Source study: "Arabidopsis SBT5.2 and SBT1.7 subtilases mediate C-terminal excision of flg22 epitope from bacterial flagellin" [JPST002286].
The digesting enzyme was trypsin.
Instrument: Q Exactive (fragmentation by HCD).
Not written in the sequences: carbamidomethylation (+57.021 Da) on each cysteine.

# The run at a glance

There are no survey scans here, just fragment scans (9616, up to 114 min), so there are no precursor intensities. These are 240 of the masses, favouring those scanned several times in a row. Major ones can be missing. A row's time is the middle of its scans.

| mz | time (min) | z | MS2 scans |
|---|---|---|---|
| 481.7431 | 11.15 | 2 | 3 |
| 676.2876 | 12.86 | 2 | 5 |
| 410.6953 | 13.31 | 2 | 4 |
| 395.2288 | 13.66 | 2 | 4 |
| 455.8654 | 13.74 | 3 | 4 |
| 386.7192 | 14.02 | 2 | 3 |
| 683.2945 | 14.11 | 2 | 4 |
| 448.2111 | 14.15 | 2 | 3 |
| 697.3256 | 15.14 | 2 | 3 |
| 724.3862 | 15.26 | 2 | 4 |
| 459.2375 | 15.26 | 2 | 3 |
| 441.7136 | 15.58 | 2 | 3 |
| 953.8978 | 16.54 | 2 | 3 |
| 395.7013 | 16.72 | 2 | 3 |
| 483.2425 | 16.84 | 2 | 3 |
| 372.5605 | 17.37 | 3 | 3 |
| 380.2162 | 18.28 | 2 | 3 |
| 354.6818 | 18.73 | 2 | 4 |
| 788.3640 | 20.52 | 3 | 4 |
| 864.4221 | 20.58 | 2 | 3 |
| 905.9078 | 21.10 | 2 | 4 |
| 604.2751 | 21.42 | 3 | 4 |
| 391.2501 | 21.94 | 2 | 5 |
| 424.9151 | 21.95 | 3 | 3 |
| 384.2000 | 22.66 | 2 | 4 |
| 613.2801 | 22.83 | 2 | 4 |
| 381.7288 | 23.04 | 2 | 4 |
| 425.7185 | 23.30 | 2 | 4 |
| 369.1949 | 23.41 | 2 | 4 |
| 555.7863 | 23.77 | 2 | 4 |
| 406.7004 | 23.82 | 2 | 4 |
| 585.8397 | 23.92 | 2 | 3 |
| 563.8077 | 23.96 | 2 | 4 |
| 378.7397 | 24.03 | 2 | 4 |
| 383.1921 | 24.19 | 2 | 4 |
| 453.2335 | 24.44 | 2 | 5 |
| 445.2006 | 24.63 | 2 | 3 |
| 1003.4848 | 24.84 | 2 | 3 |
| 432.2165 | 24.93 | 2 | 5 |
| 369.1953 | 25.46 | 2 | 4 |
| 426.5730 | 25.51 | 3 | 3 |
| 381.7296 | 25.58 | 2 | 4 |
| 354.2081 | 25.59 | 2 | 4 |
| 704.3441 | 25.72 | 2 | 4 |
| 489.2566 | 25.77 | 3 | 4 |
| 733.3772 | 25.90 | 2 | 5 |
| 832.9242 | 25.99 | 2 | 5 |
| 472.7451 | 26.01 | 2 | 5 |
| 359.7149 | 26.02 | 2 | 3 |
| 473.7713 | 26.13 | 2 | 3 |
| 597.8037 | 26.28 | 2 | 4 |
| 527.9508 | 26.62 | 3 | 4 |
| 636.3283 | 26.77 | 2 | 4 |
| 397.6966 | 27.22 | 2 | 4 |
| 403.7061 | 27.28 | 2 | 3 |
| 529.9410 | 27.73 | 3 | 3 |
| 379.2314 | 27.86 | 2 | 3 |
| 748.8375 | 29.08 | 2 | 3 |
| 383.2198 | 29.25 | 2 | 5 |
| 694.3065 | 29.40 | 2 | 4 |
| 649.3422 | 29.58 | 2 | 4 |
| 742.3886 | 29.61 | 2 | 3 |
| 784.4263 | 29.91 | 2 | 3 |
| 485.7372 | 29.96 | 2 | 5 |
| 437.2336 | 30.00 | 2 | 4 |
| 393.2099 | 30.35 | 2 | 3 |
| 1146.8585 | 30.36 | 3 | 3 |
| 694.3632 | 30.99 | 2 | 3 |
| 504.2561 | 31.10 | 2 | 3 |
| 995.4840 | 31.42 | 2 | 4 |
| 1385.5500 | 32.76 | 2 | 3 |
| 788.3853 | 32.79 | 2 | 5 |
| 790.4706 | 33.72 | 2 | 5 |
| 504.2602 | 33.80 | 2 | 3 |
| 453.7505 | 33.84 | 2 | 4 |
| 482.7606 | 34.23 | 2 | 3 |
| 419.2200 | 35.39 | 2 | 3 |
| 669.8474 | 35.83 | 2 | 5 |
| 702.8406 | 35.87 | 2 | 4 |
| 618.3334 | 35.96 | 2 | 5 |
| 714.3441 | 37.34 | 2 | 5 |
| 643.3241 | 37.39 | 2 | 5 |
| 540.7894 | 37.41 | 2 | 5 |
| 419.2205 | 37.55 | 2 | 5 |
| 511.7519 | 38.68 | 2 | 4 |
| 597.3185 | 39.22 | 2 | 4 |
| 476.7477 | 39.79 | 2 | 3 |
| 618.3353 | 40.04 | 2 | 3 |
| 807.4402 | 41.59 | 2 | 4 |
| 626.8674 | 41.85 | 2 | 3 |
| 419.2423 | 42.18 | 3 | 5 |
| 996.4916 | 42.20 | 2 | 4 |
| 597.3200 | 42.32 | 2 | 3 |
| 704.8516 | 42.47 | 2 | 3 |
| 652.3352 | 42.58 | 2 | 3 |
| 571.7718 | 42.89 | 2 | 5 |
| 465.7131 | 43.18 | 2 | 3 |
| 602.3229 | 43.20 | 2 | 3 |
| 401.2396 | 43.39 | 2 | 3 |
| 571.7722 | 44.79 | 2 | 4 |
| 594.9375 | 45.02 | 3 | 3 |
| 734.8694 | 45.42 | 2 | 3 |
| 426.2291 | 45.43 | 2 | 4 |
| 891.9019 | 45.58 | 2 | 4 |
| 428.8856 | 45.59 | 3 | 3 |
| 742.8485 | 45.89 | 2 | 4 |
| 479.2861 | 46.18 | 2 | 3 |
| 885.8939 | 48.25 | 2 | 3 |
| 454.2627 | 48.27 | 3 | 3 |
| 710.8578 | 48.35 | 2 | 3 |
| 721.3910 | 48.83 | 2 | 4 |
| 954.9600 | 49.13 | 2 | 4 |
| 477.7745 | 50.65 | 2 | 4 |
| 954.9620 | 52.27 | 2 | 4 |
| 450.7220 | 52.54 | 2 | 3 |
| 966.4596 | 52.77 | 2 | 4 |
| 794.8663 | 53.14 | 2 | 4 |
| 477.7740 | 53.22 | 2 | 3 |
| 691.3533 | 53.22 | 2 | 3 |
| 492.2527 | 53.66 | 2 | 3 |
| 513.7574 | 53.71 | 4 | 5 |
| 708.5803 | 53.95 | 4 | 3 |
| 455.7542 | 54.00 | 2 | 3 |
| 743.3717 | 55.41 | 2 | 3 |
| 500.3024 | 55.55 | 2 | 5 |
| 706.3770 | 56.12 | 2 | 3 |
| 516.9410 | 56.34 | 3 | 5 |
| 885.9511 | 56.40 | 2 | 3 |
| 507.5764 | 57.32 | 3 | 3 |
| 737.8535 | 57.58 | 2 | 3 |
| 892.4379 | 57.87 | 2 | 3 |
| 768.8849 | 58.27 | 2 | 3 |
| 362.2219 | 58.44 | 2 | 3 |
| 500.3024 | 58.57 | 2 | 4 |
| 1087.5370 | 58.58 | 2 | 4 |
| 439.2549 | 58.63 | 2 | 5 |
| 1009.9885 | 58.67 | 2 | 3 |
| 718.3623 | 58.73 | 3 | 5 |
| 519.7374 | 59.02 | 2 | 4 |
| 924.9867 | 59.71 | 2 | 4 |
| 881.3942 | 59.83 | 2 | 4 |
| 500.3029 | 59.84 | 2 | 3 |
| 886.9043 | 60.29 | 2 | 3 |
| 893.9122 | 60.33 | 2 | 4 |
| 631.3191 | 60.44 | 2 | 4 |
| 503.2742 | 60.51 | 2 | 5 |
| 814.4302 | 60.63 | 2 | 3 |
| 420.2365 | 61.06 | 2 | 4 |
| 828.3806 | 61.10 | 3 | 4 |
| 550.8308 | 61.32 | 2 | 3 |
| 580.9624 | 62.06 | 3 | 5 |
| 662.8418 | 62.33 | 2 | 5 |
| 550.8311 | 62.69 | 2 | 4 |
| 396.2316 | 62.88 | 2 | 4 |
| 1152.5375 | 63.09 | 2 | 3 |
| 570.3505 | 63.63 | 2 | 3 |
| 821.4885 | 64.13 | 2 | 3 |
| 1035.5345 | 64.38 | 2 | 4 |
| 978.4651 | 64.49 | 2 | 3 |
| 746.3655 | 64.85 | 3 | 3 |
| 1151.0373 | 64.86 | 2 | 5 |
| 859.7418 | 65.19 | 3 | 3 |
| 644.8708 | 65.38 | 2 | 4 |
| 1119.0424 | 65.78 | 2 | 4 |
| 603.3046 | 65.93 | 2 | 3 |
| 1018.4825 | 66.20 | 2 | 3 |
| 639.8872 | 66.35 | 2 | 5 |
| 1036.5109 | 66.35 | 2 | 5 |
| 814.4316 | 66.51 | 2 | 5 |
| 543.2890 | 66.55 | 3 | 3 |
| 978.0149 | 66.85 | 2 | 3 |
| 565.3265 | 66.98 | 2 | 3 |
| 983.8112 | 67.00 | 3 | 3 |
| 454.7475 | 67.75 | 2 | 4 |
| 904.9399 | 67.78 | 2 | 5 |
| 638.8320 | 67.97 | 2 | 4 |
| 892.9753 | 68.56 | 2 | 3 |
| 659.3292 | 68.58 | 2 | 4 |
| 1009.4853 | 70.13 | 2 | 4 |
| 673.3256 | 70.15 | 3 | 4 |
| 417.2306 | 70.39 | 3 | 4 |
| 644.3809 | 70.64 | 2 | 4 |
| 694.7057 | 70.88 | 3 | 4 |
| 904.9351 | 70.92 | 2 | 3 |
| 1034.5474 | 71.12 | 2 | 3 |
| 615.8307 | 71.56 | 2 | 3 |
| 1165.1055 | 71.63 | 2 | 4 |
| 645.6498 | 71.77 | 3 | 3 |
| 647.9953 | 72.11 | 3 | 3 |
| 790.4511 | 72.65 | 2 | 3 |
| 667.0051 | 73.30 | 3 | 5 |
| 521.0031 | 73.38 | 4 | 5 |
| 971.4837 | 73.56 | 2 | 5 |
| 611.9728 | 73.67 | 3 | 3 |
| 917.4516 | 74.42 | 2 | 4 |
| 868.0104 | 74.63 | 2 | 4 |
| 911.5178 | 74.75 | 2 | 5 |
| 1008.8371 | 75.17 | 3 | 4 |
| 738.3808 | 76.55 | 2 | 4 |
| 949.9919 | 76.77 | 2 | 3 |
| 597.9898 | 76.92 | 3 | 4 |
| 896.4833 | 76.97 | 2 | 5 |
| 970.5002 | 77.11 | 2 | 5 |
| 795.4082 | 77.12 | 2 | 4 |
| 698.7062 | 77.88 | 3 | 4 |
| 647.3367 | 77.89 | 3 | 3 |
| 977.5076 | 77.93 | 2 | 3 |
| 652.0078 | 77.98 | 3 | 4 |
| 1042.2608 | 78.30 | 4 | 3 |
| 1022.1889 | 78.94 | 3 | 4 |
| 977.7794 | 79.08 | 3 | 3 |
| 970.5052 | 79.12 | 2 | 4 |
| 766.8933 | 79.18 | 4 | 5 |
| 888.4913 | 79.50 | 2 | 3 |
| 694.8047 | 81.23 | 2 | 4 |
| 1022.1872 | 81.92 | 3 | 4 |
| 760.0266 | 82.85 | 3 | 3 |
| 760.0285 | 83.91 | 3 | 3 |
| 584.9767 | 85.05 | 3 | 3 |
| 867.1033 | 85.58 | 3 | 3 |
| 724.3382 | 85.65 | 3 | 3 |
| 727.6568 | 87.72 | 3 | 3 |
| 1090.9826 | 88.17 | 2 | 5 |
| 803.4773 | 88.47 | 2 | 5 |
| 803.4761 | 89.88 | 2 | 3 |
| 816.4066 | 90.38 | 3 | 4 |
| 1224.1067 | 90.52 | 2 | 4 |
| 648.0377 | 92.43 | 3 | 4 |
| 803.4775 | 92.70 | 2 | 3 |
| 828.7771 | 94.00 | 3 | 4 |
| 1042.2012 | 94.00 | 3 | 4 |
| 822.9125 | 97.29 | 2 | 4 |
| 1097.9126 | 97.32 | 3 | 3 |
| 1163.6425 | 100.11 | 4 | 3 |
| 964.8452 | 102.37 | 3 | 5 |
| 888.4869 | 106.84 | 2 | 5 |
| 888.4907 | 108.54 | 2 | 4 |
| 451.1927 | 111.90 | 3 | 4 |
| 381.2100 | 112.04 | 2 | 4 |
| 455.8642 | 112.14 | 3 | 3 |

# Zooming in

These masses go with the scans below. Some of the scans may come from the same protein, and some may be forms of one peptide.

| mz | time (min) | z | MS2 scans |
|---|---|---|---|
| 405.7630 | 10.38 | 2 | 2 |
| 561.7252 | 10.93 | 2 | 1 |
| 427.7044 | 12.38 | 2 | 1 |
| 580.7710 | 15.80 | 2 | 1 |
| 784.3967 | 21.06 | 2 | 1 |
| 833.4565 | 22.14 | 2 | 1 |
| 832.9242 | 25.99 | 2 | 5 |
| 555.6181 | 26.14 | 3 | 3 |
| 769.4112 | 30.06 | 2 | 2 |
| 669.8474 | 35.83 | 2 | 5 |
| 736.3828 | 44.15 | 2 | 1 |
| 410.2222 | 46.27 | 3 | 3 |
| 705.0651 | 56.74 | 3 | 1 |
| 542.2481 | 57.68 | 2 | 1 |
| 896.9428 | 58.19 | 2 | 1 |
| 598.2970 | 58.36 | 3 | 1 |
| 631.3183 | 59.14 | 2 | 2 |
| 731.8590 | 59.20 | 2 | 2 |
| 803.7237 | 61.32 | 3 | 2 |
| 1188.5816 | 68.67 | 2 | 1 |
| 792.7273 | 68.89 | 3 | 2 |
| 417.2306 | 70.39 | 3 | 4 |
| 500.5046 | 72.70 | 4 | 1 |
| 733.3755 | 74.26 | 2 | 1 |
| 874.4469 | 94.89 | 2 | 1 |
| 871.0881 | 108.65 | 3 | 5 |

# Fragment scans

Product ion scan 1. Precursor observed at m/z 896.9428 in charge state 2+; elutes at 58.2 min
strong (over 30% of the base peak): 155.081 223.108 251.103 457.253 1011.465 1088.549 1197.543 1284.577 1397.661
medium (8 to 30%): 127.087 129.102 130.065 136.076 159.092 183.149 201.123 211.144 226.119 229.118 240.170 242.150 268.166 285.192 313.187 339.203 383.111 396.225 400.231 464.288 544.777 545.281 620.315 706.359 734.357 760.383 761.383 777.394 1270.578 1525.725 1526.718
What it could be:
#1 GPIQLSWNYNYGPAGR, probability 99%
Source protein: Chitinase family protein (At1g02360, A0A1P8AWZ7, Arabidopsis thaliana)
Identified fragments:
- 1284.58: y11
- 1397.66: y12
- 155.08: b2
- 1197.54: y10
- 1011.47: y9
- 457.25: y5
- 183.15: internal PI-28
- 268.17: b3
- 734.36: y7
- 396.23: b4
- 136.08: immonium Y
- 240.17: a3
- 127.09: a2
- 211.14: internal PI
- 1526.72: y13 isotope
- 159.09: immonium W
- 1525.73: y13
- 400.23: y4
- 339.20: internal PIQ
- 620.32: y6
- 242.15: internal IQ
- 201.12: internal LS
- 226.12: internal GPA

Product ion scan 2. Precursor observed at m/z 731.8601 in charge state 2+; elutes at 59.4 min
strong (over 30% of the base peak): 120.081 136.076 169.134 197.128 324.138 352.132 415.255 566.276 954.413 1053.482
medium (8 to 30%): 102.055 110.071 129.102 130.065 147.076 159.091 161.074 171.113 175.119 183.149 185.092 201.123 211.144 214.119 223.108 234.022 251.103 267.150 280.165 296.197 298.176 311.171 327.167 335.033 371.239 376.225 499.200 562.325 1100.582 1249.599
What it could be:
#1 VNPVVSWDPYMR, probability 99%
Source protein: Proline-tRNA ligase (DUF1680) (At5g12960, Q84W43, Arabidopsis thaliana)
Identified fragments:
- 566.28: y4
- 1053.48: y8
- 136.08: immonium Y
- 954.41: y7
- 214.12: b2
- 175.12: y1
- 159.09: immonium W
- 311.17: b3
- 296.20: internal PVV
- 1249.60: y10

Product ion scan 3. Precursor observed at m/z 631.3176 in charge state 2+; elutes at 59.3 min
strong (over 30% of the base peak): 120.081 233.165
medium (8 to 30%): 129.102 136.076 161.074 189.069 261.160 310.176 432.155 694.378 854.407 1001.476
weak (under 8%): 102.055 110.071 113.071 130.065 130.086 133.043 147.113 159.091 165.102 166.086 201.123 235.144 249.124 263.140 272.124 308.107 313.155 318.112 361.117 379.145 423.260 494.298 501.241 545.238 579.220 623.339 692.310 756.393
What it could be:
#1 FLFCAEAIYK, probability 50%
#2 FLFCAEALYK, probability 50%
Mass alone cannot separate the I and L versions.
Source protein: Ribulose bisphosphate carboxylase large chain (rbcL, O03042, Arabidopsis thaliana)
Identified fragments (best match):
- 120.08: immonium F
- 233.17: a2
- 261.16: b2
- 1001.48: y8
- 854.41: y7
- 694.38: y6
- 310.18: y2
- 129.10: y1-18
- 136.08: immonium Y
- 432.16: internal CAEA
- 308.11: internal FC
- 147.11: y1
- 494.30: y4
- 361.12: internal CAE
- 423.26: y3
- 623.34: y5
- 272.12: internal AEA
- 102.06: immonium E
- 130.09: y1-17
- 133.04: immonium C(cam)
- 501.24: y8^2
- 379.15: internal FCA

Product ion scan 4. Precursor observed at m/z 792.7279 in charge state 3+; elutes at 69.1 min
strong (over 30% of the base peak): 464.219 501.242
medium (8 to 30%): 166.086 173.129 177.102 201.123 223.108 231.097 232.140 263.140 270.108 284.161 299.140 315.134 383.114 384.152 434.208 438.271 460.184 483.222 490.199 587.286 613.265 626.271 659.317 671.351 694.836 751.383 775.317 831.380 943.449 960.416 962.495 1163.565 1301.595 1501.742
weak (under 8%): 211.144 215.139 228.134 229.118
What it could be:
#1 TGGFGLTTNIINGGLECGIPGDGR, probability 90%
Source protein: Chitinase family protein (At1g02360, A0A1P8AWZ7, Arabidopsis thaliana)
Identified fragments:
- 501.24: y5
- 232.14: y2
- 831.38: y8
- 671.35: y7
- 960.42: y9
- 270.11: internal PGD
- 1301.60: y13
- 962.50: b10
- 460.18: internal GLEC
- 228.13: internal GGL

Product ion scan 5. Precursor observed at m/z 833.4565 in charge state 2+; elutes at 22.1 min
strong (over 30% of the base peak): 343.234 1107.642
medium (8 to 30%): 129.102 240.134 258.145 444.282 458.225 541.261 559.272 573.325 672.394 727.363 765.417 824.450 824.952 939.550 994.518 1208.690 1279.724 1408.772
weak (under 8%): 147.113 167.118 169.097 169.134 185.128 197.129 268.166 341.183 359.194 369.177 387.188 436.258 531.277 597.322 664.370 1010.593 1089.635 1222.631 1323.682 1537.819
What it could be:
#1 KEEATPAPAVVETPVK, probability 99%
Source protein: Plasma membrane-associated cation-binding protein 1 (PCAP1, Q96262, Arabidopsis thaliana)
Identified fragments:
- 1107.64: y11
- 343.23: y3
- 559.27: b5
- 541.26: b5-18
- 939.55: y9
- 129.10: y1-18
- 444.28: y4
- 1208.69: y12
- 240.13: b2-18
- 824.95: parent-18^2 isotope
- 1279.72: y13
- 1408.77: y14
- 824.45: parent-18^2
- 727.36: b7
- 672.39: y6
- 258.15: b2
- 458.23: b4
- 573.33: y5
- 994.52: b10
- 147.11: y1
- 531.28: a5
- 387.19: b3
- 1323.68: b13
- 1537.82: y15
- 369.18: b3-18
- 1010.59: y10
- 359.19: a3
- 268.17: internal PAV
- 1089.64: y11-18
- 436.26: internal PAPAV
- 197.13: internal PV
- 1222.63: b12
- 597.32: internal PAVVET
- 169.13: internal PV-28
- 169.10: internal PA
- 341.18: internal ATPA

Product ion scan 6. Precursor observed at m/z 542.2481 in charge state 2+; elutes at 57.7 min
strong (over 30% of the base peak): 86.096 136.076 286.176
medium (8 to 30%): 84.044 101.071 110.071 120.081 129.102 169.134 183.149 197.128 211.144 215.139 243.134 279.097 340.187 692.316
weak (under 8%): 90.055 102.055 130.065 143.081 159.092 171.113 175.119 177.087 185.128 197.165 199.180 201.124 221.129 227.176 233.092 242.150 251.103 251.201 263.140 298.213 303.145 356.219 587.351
What it could be:
#1 YDIGAGFGHF, probability 45%
#2 none of these, probability 55%
Source protein: Probable lactoylglutathione lyase, chloroplastic (At1g67280, Q8W593, Arabidopsis thaliana), if the peptide is right
Identified fragments:
- 86.10: immonium L/I
- 136.08: immonium Y
- 120.08: immonium F
- 279.10: b2
- 110.07: immonium H
- 692.32: y7
- 251.10: a2
- 242.15: internal IGA
- 303.15: y2
- 171.11: internal IG

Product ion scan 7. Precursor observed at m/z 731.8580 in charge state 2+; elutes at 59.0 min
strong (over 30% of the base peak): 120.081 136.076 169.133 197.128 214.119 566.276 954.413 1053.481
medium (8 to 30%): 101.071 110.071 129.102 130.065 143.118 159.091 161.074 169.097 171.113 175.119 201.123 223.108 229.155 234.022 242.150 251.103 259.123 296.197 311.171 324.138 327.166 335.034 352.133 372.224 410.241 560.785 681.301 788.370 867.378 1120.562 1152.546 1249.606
The same precursor as scan 2 and at about the same time. Recurring here: that scan's b2, b3, y1, y4, y7, y8 and y10.
What it could be:
#1 VNPVVSWDPYMR, probability 99%
Source protein: Proline-tRNA ligase (DUF1680) (At5g12960, Q84W43, Arabidopsis thaliana)
Identified fragments:
- 566.28: y4
- 169.13: internal PV-28
- 197.13: internal PV
- 1053.48: y8
- 954.41: y7
- 214.12: b2
- 136.08: immonium Y
- 1249.61: y10
- 296.20: internal PVV
- 159.09: immonium W
- 311.17: b3
- 175.12: y1
- 867.38: y6
- 410.24: b4
- 681.30: y5
- 1152.55: y9

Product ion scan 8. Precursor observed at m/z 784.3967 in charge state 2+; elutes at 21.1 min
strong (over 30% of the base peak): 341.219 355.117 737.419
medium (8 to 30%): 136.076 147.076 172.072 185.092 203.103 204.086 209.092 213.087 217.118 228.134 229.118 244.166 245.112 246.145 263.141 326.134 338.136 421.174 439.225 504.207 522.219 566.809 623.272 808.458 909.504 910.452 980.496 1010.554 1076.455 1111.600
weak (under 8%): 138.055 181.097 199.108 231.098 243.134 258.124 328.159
What it could be:
#1 EPETTTTAPVAEPPK, probability 99%
Source protein: Plasma membrane-associated cation-binding protein 1 (PCAP1, Q96262, Arabidopsis thaliana)
Identified fragments:
- 341.22: y3
- 737.42: y7
- 1010.55: y10
- 808.46: y8
- 909.50: y9
- 244.17: y2
- 209.09: b2-18
- 1111.60: y11
- 338.14: b3-18
- 199.11: a2

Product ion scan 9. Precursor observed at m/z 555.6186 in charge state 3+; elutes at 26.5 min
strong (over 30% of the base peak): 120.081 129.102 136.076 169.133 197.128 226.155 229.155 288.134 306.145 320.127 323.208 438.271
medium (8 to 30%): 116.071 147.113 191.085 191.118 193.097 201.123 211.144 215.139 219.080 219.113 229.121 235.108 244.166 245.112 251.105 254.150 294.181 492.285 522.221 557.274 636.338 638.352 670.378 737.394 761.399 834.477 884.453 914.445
What it could be:
#1 EPETTTTAPVAEPPKP, probability 90%
Source protein: Plasma membrane-associated cation-binding protein 1 (PCAP1, Q96262, Arabidopsis thaliana)
Identified fragments:
- 438.27: y4
- 323.21: y3-18
- 226.16: y2-18
- 244.17: y2
- 638.35: y6
- 834.48: y8
- 116.07: y1

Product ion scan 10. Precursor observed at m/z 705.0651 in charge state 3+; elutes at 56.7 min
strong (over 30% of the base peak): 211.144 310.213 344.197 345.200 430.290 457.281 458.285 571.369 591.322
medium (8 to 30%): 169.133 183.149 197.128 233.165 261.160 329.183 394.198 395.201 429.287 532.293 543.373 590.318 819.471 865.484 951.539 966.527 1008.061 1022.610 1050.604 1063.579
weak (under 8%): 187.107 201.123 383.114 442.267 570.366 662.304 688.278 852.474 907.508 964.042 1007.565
What it could be:
#1 VSLNGRPLNVPTSGNFLSIK, probability 90%
Source protein: Proline-tRNA ligase (DUF1680) (At5g12960, Q84W43, Arabidopsis thaliana)
Identified fragments:
- 1063.58: y10
- 951.54: b9
- 1022.61: a10
- 532.29: y10^2
- 1050.60: b10
- 865.48: y8
- 966.53: y9
- 1008.06: y19^2 isotope
- 187.11: b2
- 907.51: y17^2
- 964.04: y18^2
- 1007.57: y19^2

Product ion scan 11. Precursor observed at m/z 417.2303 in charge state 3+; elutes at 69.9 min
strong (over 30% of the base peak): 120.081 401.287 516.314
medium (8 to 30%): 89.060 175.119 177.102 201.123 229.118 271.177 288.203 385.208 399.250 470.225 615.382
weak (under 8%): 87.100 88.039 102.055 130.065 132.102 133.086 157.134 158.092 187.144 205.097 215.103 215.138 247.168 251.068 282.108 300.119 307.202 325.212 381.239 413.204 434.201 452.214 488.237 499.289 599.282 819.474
What it could be:
#1 ESTLGFVDLLR, probability 99%
Source protein: Ribulose bisphosphate carboxylase large chain (rbcL, O03042, Arabidopsis thaliana)
Identified fragments:
- 516.31: y4
- 120.08: immonium F
- 401.29: y3
- 175.12: y1
- 288.20: y2
- 615.38: y5
- 470.23: b5-18
- 201.12: internal DL-28
- 177.10: internal GF-28
- 271.18: y2-17
- 229.12: internal DL
- 205.10: internal GF
- 413.20: b4-18
- 300.12: b3-18
- 187.14: internal TL-28
- 215.10: internal VD
- 102.06: a1
- 88.04: immonium D
- 819.47: y7
- 158.09: y1-17
- 499.29: y4-17
- 488.24: b5
- 215.14: internal TL

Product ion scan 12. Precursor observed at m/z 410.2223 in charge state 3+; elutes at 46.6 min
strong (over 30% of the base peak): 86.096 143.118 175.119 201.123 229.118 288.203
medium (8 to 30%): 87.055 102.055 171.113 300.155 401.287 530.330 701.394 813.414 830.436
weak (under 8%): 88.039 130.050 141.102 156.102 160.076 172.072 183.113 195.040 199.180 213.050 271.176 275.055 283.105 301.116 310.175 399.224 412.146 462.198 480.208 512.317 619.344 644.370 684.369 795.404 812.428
What it could be:
#1 DLAVEGNEIIR, probability 99%
Source protein: Ribulose bisphosphate carboxylase large chain (rbcL, O03042, Arabidopsis thaliana)
Identified fragments:
- 201.12: a2
- 288.20: y2
- 86.10: immonium L/I
- 143.12: internal AV-28
- 229.12: b2
- 175.12: y1
- 401.29: y3
- 300.16: b3
- 102.06: immonium E
- 830.44: y7
- 171.11: internal AV
- 701.39: y6
- 530.33: y4
- 813.41: y7-17
- 87.06: immonium N
- 271.18: y2-17
- 684.37: y6-17
- 812.43: y7-18
- 512.32: y4-18
- 283.11: internal EGN-18
- 88.04: a1
- 399.22: b4
- 172.07: internal GN
- 644.37: y5
- 301.12: internal EGN

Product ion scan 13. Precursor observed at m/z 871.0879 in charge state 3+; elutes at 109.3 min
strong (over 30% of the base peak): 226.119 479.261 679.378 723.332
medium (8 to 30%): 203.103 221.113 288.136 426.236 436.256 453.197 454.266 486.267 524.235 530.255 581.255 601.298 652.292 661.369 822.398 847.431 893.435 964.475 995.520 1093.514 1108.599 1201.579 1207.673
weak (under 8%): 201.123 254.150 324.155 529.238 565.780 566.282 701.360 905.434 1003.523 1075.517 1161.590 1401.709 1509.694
What it could be:
#1 VTPQPGVPPEEAGAAVAAESSTGTWTT, probability 60%
#2 none of these, probability 40%
Source protein: Ribulose bisphosphate carboxylase large chain (rbcL, O03042, Arabidopsis thaliana), if the peptide is right
Identified fragments:
- 679.38: b7
- 479.26: internal PQPGV
- 581.26: internal PPEEAG
- 221.11: y2
- 453.20: internal PPEE
- 661.37: b7-18
- 524.24: internal PPEEA
- 426.24: b4
- 203.10: y2-18
- 1401.71: b15
- 254.15: internal PGV
- 201.12: b2
- 324.16: internal PPE

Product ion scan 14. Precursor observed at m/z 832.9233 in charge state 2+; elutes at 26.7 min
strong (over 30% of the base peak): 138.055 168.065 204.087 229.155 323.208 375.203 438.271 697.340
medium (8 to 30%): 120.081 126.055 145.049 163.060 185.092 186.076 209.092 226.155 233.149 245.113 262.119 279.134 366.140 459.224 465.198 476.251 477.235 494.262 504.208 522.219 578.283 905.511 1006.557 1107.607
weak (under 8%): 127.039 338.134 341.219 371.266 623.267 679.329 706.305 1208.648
Against scan 8, this peptide measures about 97.05 Da heavier. Shifted by that mass: that scan's y2 to 341.22 (y3 here), y3 to 438.27 (y4 here), y8 to 905.51 (y9 here), y9 to 1006.56 (y10 here), y10 to 1107.61 (y11 here).
What it could be:
#1 EPETTTTAPVAEPPKP, probability 90%
Source protein: Plasma membrane-associated cation-binding protein 1 (PCAP1, Q96262, Arabidopsis thaliana)
Identified fragments:
- 438.27: y4
- 323.21: y3-18
- 1107.61: y11
- 1006.56: y10
- 226.16: y2-18
- 905.51: y9
- 209.09: b2-18
- 338.13: b3-18
- 1208.65: y12
- 341.22: y3

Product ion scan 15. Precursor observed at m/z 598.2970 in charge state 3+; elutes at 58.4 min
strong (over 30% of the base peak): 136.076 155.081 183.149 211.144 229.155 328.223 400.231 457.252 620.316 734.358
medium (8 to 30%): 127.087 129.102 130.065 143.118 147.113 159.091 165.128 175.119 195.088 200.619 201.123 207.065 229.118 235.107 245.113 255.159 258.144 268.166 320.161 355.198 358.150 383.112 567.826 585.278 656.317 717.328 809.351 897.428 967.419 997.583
Same neutral mass as scan 1, at another charge and at about the same time. The peaks in common include that scan's b2, b3, y4, y5, y6 and y7.
What it could be:
#1 GPIQLSWNYNYGPAGR, probability 99%
Source protein: Chitinase family protein (At1g02360, A0A1P8AWZ7, Arabidopsis thaliana)
Identified fragments:
- 136.08: immonium Y
- 457.25: y5
- 211.14: internal PI
- 400.23: y4
- 620.32: y6
- 183.15: internal PI-28
- 734.36: y7
- 155.08: b2
- 201.12: internal LS
- 159.09: immonium W
- 268.17: b3
- 175.12: y1
- 717.33: y7-17
- 127.09: a2
- 200.62: y4^2
- 897.43: y8

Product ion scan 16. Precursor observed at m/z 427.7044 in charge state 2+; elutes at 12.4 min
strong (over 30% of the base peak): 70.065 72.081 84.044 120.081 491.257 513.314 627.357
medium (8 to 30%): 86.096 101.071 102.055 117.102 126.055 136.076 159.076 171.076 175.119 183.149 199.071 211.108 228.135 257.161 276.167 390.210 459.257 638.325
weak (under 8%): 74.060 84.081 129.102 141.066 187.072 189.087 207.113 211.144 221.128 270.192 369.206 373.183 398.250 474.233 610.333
What it could be:
#1 ESFTNTR, probability 99%
Source protein: Glutathione S-transferase DHAR3, chloroplastic (DHAR3, Q8LE52, Arabidopsis thaliana)
Identified fragments:
- 120.08: immonium F
- 491.26: y4
- 84.04: immonium E-18
- 390.21: y3
- 102.06: a1
- 175.12: y1
- 638.33: y5
- 276.17: y2
- 199.07: b2-18
- 74.06: immonium T
- 474.23: y4-17
- 373.18: y3-17
- 189.09: a2

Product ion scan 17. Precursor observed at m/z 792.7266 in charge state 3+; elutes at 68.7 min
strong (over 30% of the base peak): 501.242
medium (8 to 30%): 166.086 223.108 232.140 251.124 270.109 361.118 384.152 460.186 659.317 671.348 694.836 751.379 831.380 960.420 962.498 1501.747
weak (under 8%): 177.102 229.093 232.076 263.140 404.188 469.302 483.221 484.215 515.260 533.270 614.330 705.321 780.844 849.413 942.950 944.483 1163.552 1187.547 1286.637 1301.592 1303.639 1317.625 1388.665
The same precursor as scan 4 and at about the same time. Recurring here: scan 4's b10, y2, y5, y7, y8, y9 and y13.
What it could be:
#1 TGGFGLTTNIINGGLECGIPGDGR, probability 99%
Source protein: Chitinase family protein (At1g02360, A0A1P8AWZ7, Arabidopsis thaliana)
Identified fragments:
- 501.24: y5
- 232.14: y2
- 831.38: y8
- 671.35: y7
- 960.42: y9
- 962.50: b10
- 460.19: internal GLEC
- 251.12: y5^2
- 270.11: internal PGD
- 1301.59: y13
- 484.22: y5-17
- 533.27: b6
- 404.19: y4
- 1187.55: y12
- 515.26: b6-18
- 849.41: b9
- 229.09: internal NGG
- 1286.64: b14-17
- 944.48: b10-18
- 614.33: y6

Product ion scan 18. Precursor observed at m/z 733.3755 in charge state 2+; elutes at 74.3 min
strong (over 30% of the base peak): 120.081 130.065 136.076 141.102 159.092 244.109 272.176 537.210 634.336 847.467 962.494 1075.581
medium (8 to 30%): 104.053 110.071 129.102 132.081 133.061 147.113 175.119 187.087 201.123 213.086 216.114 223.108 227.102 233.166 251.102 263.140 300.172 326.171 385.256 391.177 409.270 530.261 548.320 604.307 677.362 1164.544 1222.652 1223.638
What it could be:
#1 GWFLDGIEYPIR, probability 99%
Source protein: HXXXD-type acyl-transferase family protein (At5g67150, A0A5S9YI09, Arabidopsis thaliana)
Identified fragments:
- 120.08: immonium F
- 244.11: b2
- 159.09: immonium W
- 962.49: y8
- 847.47: y7
- 136.08: immonium Y
- 1075.58: y9
- 677.36: y5
- 548.32: y4
- 216.11: a2
- 391.18: b3
- 1222.65: y10
- 385.26: y3
- 175.12: y1

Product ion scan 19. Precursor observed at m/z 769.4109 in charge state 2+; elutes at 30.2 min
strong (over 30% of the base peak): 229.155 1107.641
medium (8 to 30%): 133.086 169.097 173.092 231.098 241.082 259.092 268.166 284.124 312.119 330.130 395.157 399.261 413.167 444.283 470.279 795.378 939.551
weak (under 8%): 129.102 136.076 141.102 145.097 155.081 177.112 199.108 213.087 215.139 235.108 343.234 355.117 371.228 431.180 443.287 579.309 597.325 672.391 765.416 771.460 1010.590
Compared with scan 5, the neutral mass is about 128.09 Da lighter. Shared peaks include scan 5's y3, y4, y6, y9, y10 and y11. Shifted by that mass: scan 5's b3 to 259.09 (b2 here), b4 to 330.13 (b3 here), b5 to 431.18 (b4 here).
What it could be:
#1 EEATPAPAVVETPVK, probability 99%
Source protein: Plasma membrane-associated cation-binding protein 1 (PCAP1, Q96262, Arabidopsis thaliana)
Identified fragments:
- 229.16: y2-17
- 1107.64: y11
- 939.55: y9
- 259.09: b2
- 312.12: b3-18
- 470.28: y9^2
- 413.17: b4-18
- 330.13: b3
- 169.10: internal PA
- 268.17: internal PAV
- 231.10: a2
- 444.28: y4
- 173.09: internal AT
- 241.08: b2-18
- 145.10: internal AT-28
- 343.23: y3
- 672.39: y6
- 141.10: internal PA-28
- 431.18: b4
- 155.08: internal AT-18
- 771.46: y7
- 129.10: y1-18
- 597.33: internal PAVVET
- 199.11: internal TP
- 1010.59: y10

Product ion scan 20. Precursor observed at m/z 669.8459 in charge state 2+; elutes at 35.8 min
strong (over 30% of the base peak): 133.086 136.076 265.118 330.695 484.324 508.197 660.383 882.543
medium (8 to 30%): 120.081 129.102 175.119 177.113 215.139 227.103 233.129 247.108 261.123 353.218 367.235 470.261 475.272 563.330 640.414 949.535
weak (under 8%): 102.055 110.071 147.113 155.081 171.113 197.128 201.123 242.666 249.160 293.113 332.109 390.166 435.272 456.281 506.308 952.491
What it could be:
#1 YPEPPLATPPEK, probability 90%
Source protein: Glutathione S-transferase DHAR3, chloroplastic (DHAR3, Q8LE52, Arabidopsis thaliana)
Identified fragments:
- 136.08: immonium Y
- 475.27: y9^2
- 470.26: y4
- 129.10: y1-18
- 949.54: y9
- 233.13: a2
- 261.12: b2
- 147.11: y1
- 102.06: immonium E
- 390.17: b3

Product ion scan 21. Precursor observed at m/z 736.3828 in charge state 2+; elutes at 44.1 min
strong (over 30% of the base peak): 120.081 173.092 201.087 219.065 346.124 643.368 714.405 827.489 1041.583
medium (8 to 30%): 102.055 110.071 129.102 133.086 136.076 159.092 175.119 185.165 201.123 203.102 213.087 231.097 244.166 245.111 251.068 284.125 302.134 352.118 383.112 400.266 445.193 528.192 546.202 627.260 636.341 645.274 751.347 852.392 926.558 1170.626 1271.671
What it could be:
#1 AETEDVIAGWRPK, probability 99%
Source protein: Glutathione S-transferase DHAR3, chloroplastic (DHAR3, Q8LE52, Arabidopsis thaliana)
Identified fragments:
- 714.41: y6
- 827.49: y7
- 643.37: y5
- 201.09: b2
- 346.12: internal TED
- 1041.58: y9
- 173.09: a2
- 926.56: y8
- 129.10: y1-18
- 546.20: b5
- 244.17: y2
- 231.10: internal ET
- 528.19: b5-18
- 102.06: immonium E
- 1271.67: y11
- 1170.63: y10
- 159.09: immonium W
- 627.26: b6-18
- 302.13: b3
- 636.34: y11^2
- 645.27: b6
- 284.13: b3-18
- 445.19: internal TEDV
- 213.09: internal ET-18
- 203.10: internal ET-28
- 400.27: y3

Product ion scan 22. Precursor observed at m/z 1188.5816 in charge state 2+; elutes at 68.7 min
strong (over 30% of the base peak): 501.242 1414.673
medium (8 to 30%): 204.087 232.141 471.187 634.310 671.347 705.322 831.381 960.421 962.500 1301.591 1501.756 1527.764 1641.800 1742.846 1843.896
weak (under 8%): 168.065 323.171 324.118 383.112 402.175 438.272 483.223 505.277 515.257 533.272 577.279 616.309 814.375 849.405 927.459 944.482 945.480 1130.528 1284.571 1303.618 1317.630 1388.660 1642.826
Same neutral mass as scan 17, in a different charge state and at about the same time. The peaks in common include that scan's b9, b10, y2, y5, y7, y8, y9 and y13.
What it could be:
#1 TGGFGLTTNIINGGLECGIPGDGR, probability 99%
Source protein: Chitinase family protein (At1g02360, A0A1P8AWZ7, Arabidopsis thaliana)
Identified fragments:
- 501.24: y5
- 1414.67: y14
- 1301.59: y13
- 232.14: y2
- 831.38: y8
- 1843.90: y18
- 1742.85: y17
- 1527.76: y15
- 1641.80: y16
- 960.42: y9
- 671.35: y7
- 962.50: b10
- 515.26: b6-18
- 1130.53: y11
- 616.31: b7-18
- 533.27: b6
- 945.48: b10-18 isotope
- 944.48: b10-18
- 1284.57: y13-17
- 849.41: b9
- 505.28: a6
- 402.18: b5-18

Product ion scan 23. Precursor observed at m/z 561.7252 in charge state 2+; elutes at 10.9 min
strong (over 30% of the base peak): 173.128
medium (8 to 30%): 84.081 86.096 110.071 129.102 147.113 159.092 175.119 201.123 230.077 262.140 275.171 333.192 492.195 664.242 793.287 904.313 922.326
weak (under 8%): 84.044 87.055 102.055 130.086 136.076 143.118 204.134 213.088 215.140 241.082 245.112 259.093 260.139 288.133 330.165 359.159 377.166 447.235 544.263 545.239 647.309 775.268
What it could be:
#1 SLEEGDDDDK, probability 99%
Source protein: Annexin D1 (ANN1, Q9SYT0, Arabidopsis thaliana)
Identified fragments:
- 173.13: a2
- 201.12: b2
- 86.10: immonium L/I
- 664.24: y6
- 129.10: y1-18
- 262.14: y2
- 147.11: y1
- 922.33: y8
- 84.08: immonium K-17
- 793.29: y7
- 904.31: y8-18
- 492.20: y4
- 84.04: immonium E-18
- 377.17: y3
- 241.08: internal EE-18
- 102.06: immonium E
- 130.09: y1-17
- 245.11: y2-17
- 775.27: y7-18
- 330.17: b3
- 359.16: y3-18
- 259.09: internal EE

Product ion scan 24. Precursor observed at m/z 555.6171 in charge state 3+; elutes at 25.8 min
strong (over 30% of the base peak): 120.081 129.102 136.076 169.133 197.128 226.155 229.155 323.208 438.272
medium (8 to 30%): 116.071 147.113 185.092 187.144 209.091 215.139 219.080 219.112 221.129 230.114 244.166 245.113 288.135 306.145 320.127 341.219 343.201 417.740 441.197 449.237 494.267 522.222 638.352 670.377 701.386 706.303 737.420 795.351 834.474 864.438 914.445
The same precursor as scan 9. The peaks in common include scan 9's y1, y2, y4, y6 and y8.
What it could be:
#1 EPETTTTAPVAEPPKP, probability 90%
Source protein: Plasma membrane-associated cation-binding protein 1 (PCAP1, Q96262, Arabidopsis thaliana)
Identified fragments:
- 438.27: y4
- 323.21: y3-18
- 226.16: y2-18
- 244.17: y2
- 834.47: y8
- 638.35: y6
- 116.07: y1
- 417.74: y8^2
- 209.09: b2-18
- 341.22: y3
- 737.42: y7

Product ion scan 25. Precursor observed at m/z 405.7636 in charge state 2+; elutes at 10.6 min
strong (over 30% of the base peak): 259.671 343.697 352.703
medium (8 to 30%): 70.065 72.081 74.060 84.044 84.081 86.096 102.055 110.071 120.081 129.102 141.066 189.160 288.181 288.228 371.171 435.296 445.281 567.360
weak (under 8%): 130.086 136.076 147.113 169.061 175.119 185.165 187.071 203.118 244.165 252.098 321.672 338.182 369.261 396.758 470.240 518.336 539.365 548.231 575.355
What it could be:
#1 VIRPTPK, probability 85%
#2 none of these, probability 15%
Source protein: At2g25510/F13B15.17 (Q9SKJ8, Arabidopsis thaliana)
Identified fragments:
- 74.06: immonium T
- 70.07: immonium P
- 84.08: immonium K-17
- 72.08: immonium V
- 86.10: immonium L/I
- 129.10: y1-18
- 567.36: b5
- 130.09: y1-17
- 244.17: y2
- 185.17: a2
- 147.11: y1
- 396.76: parent-18^2
- 539.37: a5
- 369.26: b3

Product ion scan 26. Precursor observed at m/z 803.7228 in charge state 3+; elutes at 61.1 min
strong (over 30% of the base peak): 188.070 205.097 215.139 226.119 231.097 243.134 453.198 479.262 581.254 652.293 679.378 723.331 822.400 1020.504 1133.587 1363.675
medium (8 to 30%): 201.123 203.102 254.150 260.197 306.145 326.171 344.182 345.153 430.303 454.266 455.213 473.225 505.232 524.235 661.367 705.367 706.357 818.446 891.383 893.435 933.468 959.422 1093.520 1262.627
What it could be:
#1 VTPQPGVPPEEAGAAVAAESSTGTW, probability 60%
#2 none of these, probability 40%
Source protein: Ribulose bisphosphate carboxylase large chain (rbcL, O03042, Arabidopsis thaliana), if the peptide is right
Identified fragments:
- 679.38: b7
- 205.10: y1
- 661.37: b7-18
- 306.15: y2
- 345.15: y3-18
- 201.12: b2
- 891.38: y9-18

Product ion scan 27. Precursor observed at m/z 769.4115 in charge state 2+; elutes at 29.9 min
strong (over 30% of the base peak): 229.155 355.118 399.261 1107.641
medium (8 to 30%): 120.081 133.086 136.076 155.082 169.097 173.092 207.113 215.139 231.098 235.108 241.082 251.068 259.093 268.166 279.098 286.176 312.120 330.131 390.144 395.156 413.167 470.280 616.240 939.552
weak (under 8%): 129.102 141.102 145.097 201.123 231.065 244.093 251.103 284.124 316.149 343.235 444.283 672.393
Same precursor as scan 19 and at about the same time. Recurring here: that scan's b2, b3, y3, y4, y6, y9, y9^2 and y11.
What it could be:
#1 EEATPAPAVVETPVK, probability 99%
Source protein: Plasma membrane-associated cation-binding protein 1 (PCAP1, Q96262, Arabidopsis thaliana)
Identified fragments:
- 229.16: y2-17
- 1107.64: y11
- 939.55: y9
- 268.17: internal PAV
- 259.09: b2
- 312.12: b3-18
- 413.17: b4-18
- 470.28: y9^2
- 169.10: internal PA
- 231.10: a2
- 241.08: b2-18
- 330.13: b3
- 173.09: internal AT
- 155.08: internal AT-18
- 145.10: internal AT-28
- 444.28: y4
- 343.24: y3
- 672.39: y6
- 129.10: y1-18
- 141.10: internal PA-28

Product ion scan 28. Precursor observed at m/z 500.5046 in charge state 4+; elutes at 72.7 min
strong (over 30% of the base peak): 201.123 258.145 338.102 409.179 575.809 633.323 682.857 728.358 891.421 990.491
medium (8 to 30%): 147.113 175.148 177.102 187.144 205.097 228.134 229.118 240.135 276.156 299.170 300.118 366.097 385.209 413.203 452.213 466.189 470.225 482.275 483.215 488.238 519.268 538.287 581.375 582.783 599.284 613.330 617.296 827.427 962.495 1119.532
What it could be:
#1 ESTLGFVDLLRDDYVEK, probability 99%
Source protein: Ribulose bisphosphate carboxylase large chain (rbcL, O03042, Arabidopsis thaliana)
Identified fragments:
- 633.32: y10^2
- 201.12: internal DL-28
- 258.15: y2-18
- 575.81: y9^2
- 682.86: y11^2
- 147.11: y1
- 276.16: y2
- 519.27: y8^2
- 470.23: b5-18
- 177.10: internal GF-28
- 413.20: b4-18
- 229.12: internal DL
- 538.29: y4
- 205.10: internal GF
- 488.24: b5
- 300.12: b3-18
- 617.30: b6-18

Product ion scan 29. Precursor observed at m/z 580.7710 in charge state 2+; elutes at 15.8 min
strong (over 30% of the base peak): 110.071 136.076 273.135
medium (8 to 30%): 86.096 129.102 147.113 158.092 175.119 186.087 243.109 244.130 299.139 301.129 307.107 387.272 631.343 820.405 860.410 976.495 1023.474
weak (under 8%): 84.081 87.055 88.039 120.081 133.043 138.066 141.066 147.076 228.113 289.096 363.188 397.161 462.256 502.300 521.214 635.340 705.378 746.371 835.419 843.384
What it could be:
#1 HYNDEDVIR, probability 99%
Source protein: Annexin D1 (ANN1, Q9SYT0, Arabidopsis thaliana)
Identified fragments:
- 110.07: immonium H
- 136.08: immonium Y
- 273.14: a2
- 860.41: y7
- 1023.47: y8
- 301.13: b2
- 158.09: y1-17
- 175.12: y1
- 86.10: immonium L/I
- 387.27: y3
- 631.34: y5
- 88.04: immonium D
- 843.38: y7-17
- 746.37: y6
- 502.30: y4
- 397.16: b3-18
- 87.06: immonium N

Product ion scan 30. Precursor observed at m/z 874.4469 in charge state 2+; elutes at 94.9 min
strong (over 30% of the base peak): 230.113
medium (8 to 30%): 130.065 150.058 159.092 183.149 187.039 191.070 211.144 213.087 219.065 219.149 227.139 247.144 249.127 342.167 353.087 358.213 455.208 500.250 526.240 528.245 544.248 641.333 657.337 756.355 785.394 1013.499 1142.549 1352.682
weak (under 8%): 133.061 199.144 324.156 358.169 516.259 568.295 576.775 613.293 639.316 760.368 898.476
What it could be:
#1 AAGASWIQLDEPLFVM, probability 90%
Source protein: 5-methyltetrahydropteroyltriglutamate--homocysteine methyltransferase 2 (MS2, Q9SRV5, Arabidopsis thaliana)
Identified fragments:
- 1142.55: b11
- 249.13: y2
- 159.09: immonium W
- 657.34: b7
- 150.06: y1
- 785.39: b8
- 526.24: b6-18
- 544.25: b6
- 358.21: internal PLF
- 1352.68: b13
- 1013.50: b10
- 639.32: b7-18
- 898.48: b9
- 358.17: b5
- 516.26: a6

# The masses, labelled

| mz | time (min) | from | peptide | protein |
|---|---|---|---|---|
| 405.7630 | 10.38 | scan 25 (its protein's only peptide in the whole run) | VIRPTPK | At2g25510/F13B15.17 (Q9SKJ8) (rests on one peptide) |
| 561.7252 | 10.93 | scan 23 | SLEEGDDDDK | ANN1 |
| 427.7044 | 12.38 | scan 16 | ESFTNTR | DHAR3 |
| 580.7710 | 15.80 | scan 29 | HYNDEDVIR | ANN1 |
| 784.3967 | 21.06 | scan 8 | EPETTTTAPVAEPPK | PCAP1 |
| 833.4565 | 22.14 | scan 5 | KEEATPAPAVVETPVK | PCAP1 |
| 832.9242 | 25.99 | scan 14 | EPETTTTAPVAEPPKP | PCAP1 |
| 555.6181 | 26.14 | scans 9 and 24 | EPETTTTAPVAEPPKP | PCAP1 |
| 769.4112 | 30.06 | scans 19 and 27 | EEATPAPAVVETPVK | PCAP1 |
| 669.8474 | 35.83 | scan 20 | YPEPPLATPPEK | DHAR3 |
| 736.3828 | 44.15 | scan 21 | AETEDVIAGWRPK | DHAR3 |
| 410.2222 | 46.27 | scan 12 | DLAVEGNEIIR | rbcL |
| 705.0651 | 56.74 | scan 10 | VSLNGRPLNVPTSGNFLSIK | Proline-tRNA ligase (DUF1680) (Q84W43) |
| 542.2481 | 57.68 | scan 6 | YDIGAGFGHF (only a guess) | At1g67280, if the peptide is right |
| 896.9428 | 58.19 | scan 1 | GPIQLSWNYNYGPAGR | Chitinase family protein (A0A1P8AWZ7) |
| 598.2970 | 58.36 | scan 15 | GPIQLSWNYNYGPAGR | Chitinase family protein (A0A1P8AWZ7) |
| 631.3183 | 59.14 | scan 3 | FLFCAEAIYK (I or L uncertain) | rbcL |
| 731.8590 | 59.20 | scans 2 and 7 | VNPVVSWDPYMR | Proline-tRNA ligase (DUF1680) (Q84W43) |
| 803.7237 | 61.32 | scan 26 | VTPQPGVPPEEAGAAVAAESSTGTW (uncertain) | rbcL, if the peptide is right |
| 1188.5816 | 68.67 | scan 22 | TGGFGLTTNIINGGLECGIPGDGR | Chitinase family protein (A0A1P8AWZ7) |
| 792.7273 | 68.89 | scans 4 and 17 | TGGFGLTTNIINGGLECGIPGDGR | Chitinase family protein (A0A1P8AWZ7) |
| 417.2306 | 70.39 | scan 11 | ESTLGFVDLLR | rbcL |
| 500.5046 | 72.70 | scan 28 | ESTLGFVDLLRDDYVEK | rbcL |
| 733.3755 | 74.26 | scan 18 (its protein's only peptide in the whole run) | GWFLDGIEYPIR | HXXXD-type acyl-transferase family protein (A0A5S9YI09) (rests on one peptide) |
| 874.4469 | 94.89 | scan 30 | AAGASWIQLDEPLFVM | MS2 |
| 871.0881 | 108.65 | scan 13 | VTPQPGVPPEEAGAAVAAESSTGTWTT (uncertain) | rbcL, if the peptide is right |

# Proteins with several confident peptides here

- Scans 1, 4, 15, 17 and 22: 2 peptides of Chitinase family protein (At1g02360, A0A1P8AWZ7, Arabidopsis thaliana). These scans cover residues 196-211 and 269-292 of its 324 residues.
- Scans 2, 7 and 10: 2 peptides of Proline-tRNA ligase (DUF1680) (At5g12960, Q84W43, Arabidopsis thaliana). These scans cover residues 533-544 and 577-596 of its 865 residues.
- Scans 3, 11, 12 and 28: 4 peptides of Ribulose bisphosphate carboxylase large chain (rbcL, O03042, Arabidopsis thaliana). These scans cover residues 218-227, 340-356 and 436-446 of its 479 residues. Scans 13 and 26 may belong here too.
- Scans 5, 8, 9, 14, 19, 24 and 27: 4 peptides of Plasma membrane-associated cation-binding protein 1 (PCAP1, Q96262, Arabidopsis thaliana). These scans cover residues 194-225 of its 225 residues.
- Scans 16, 20 and 21: 3 peptides of Glutathione S-transferase DHAR3, chloroplastic (DHAR3, Q8LE52, Arabidopsis thaliana). These scans cover residues 130-141 and 236-255 of its 258 residues.
- Scans 23 and 29: 2 peptides of Annexin D1 (ANN1, Q9SYT0, Arabidopsis thaliana). These scans cover residues 183-191 and 219-228 of its 317 residues.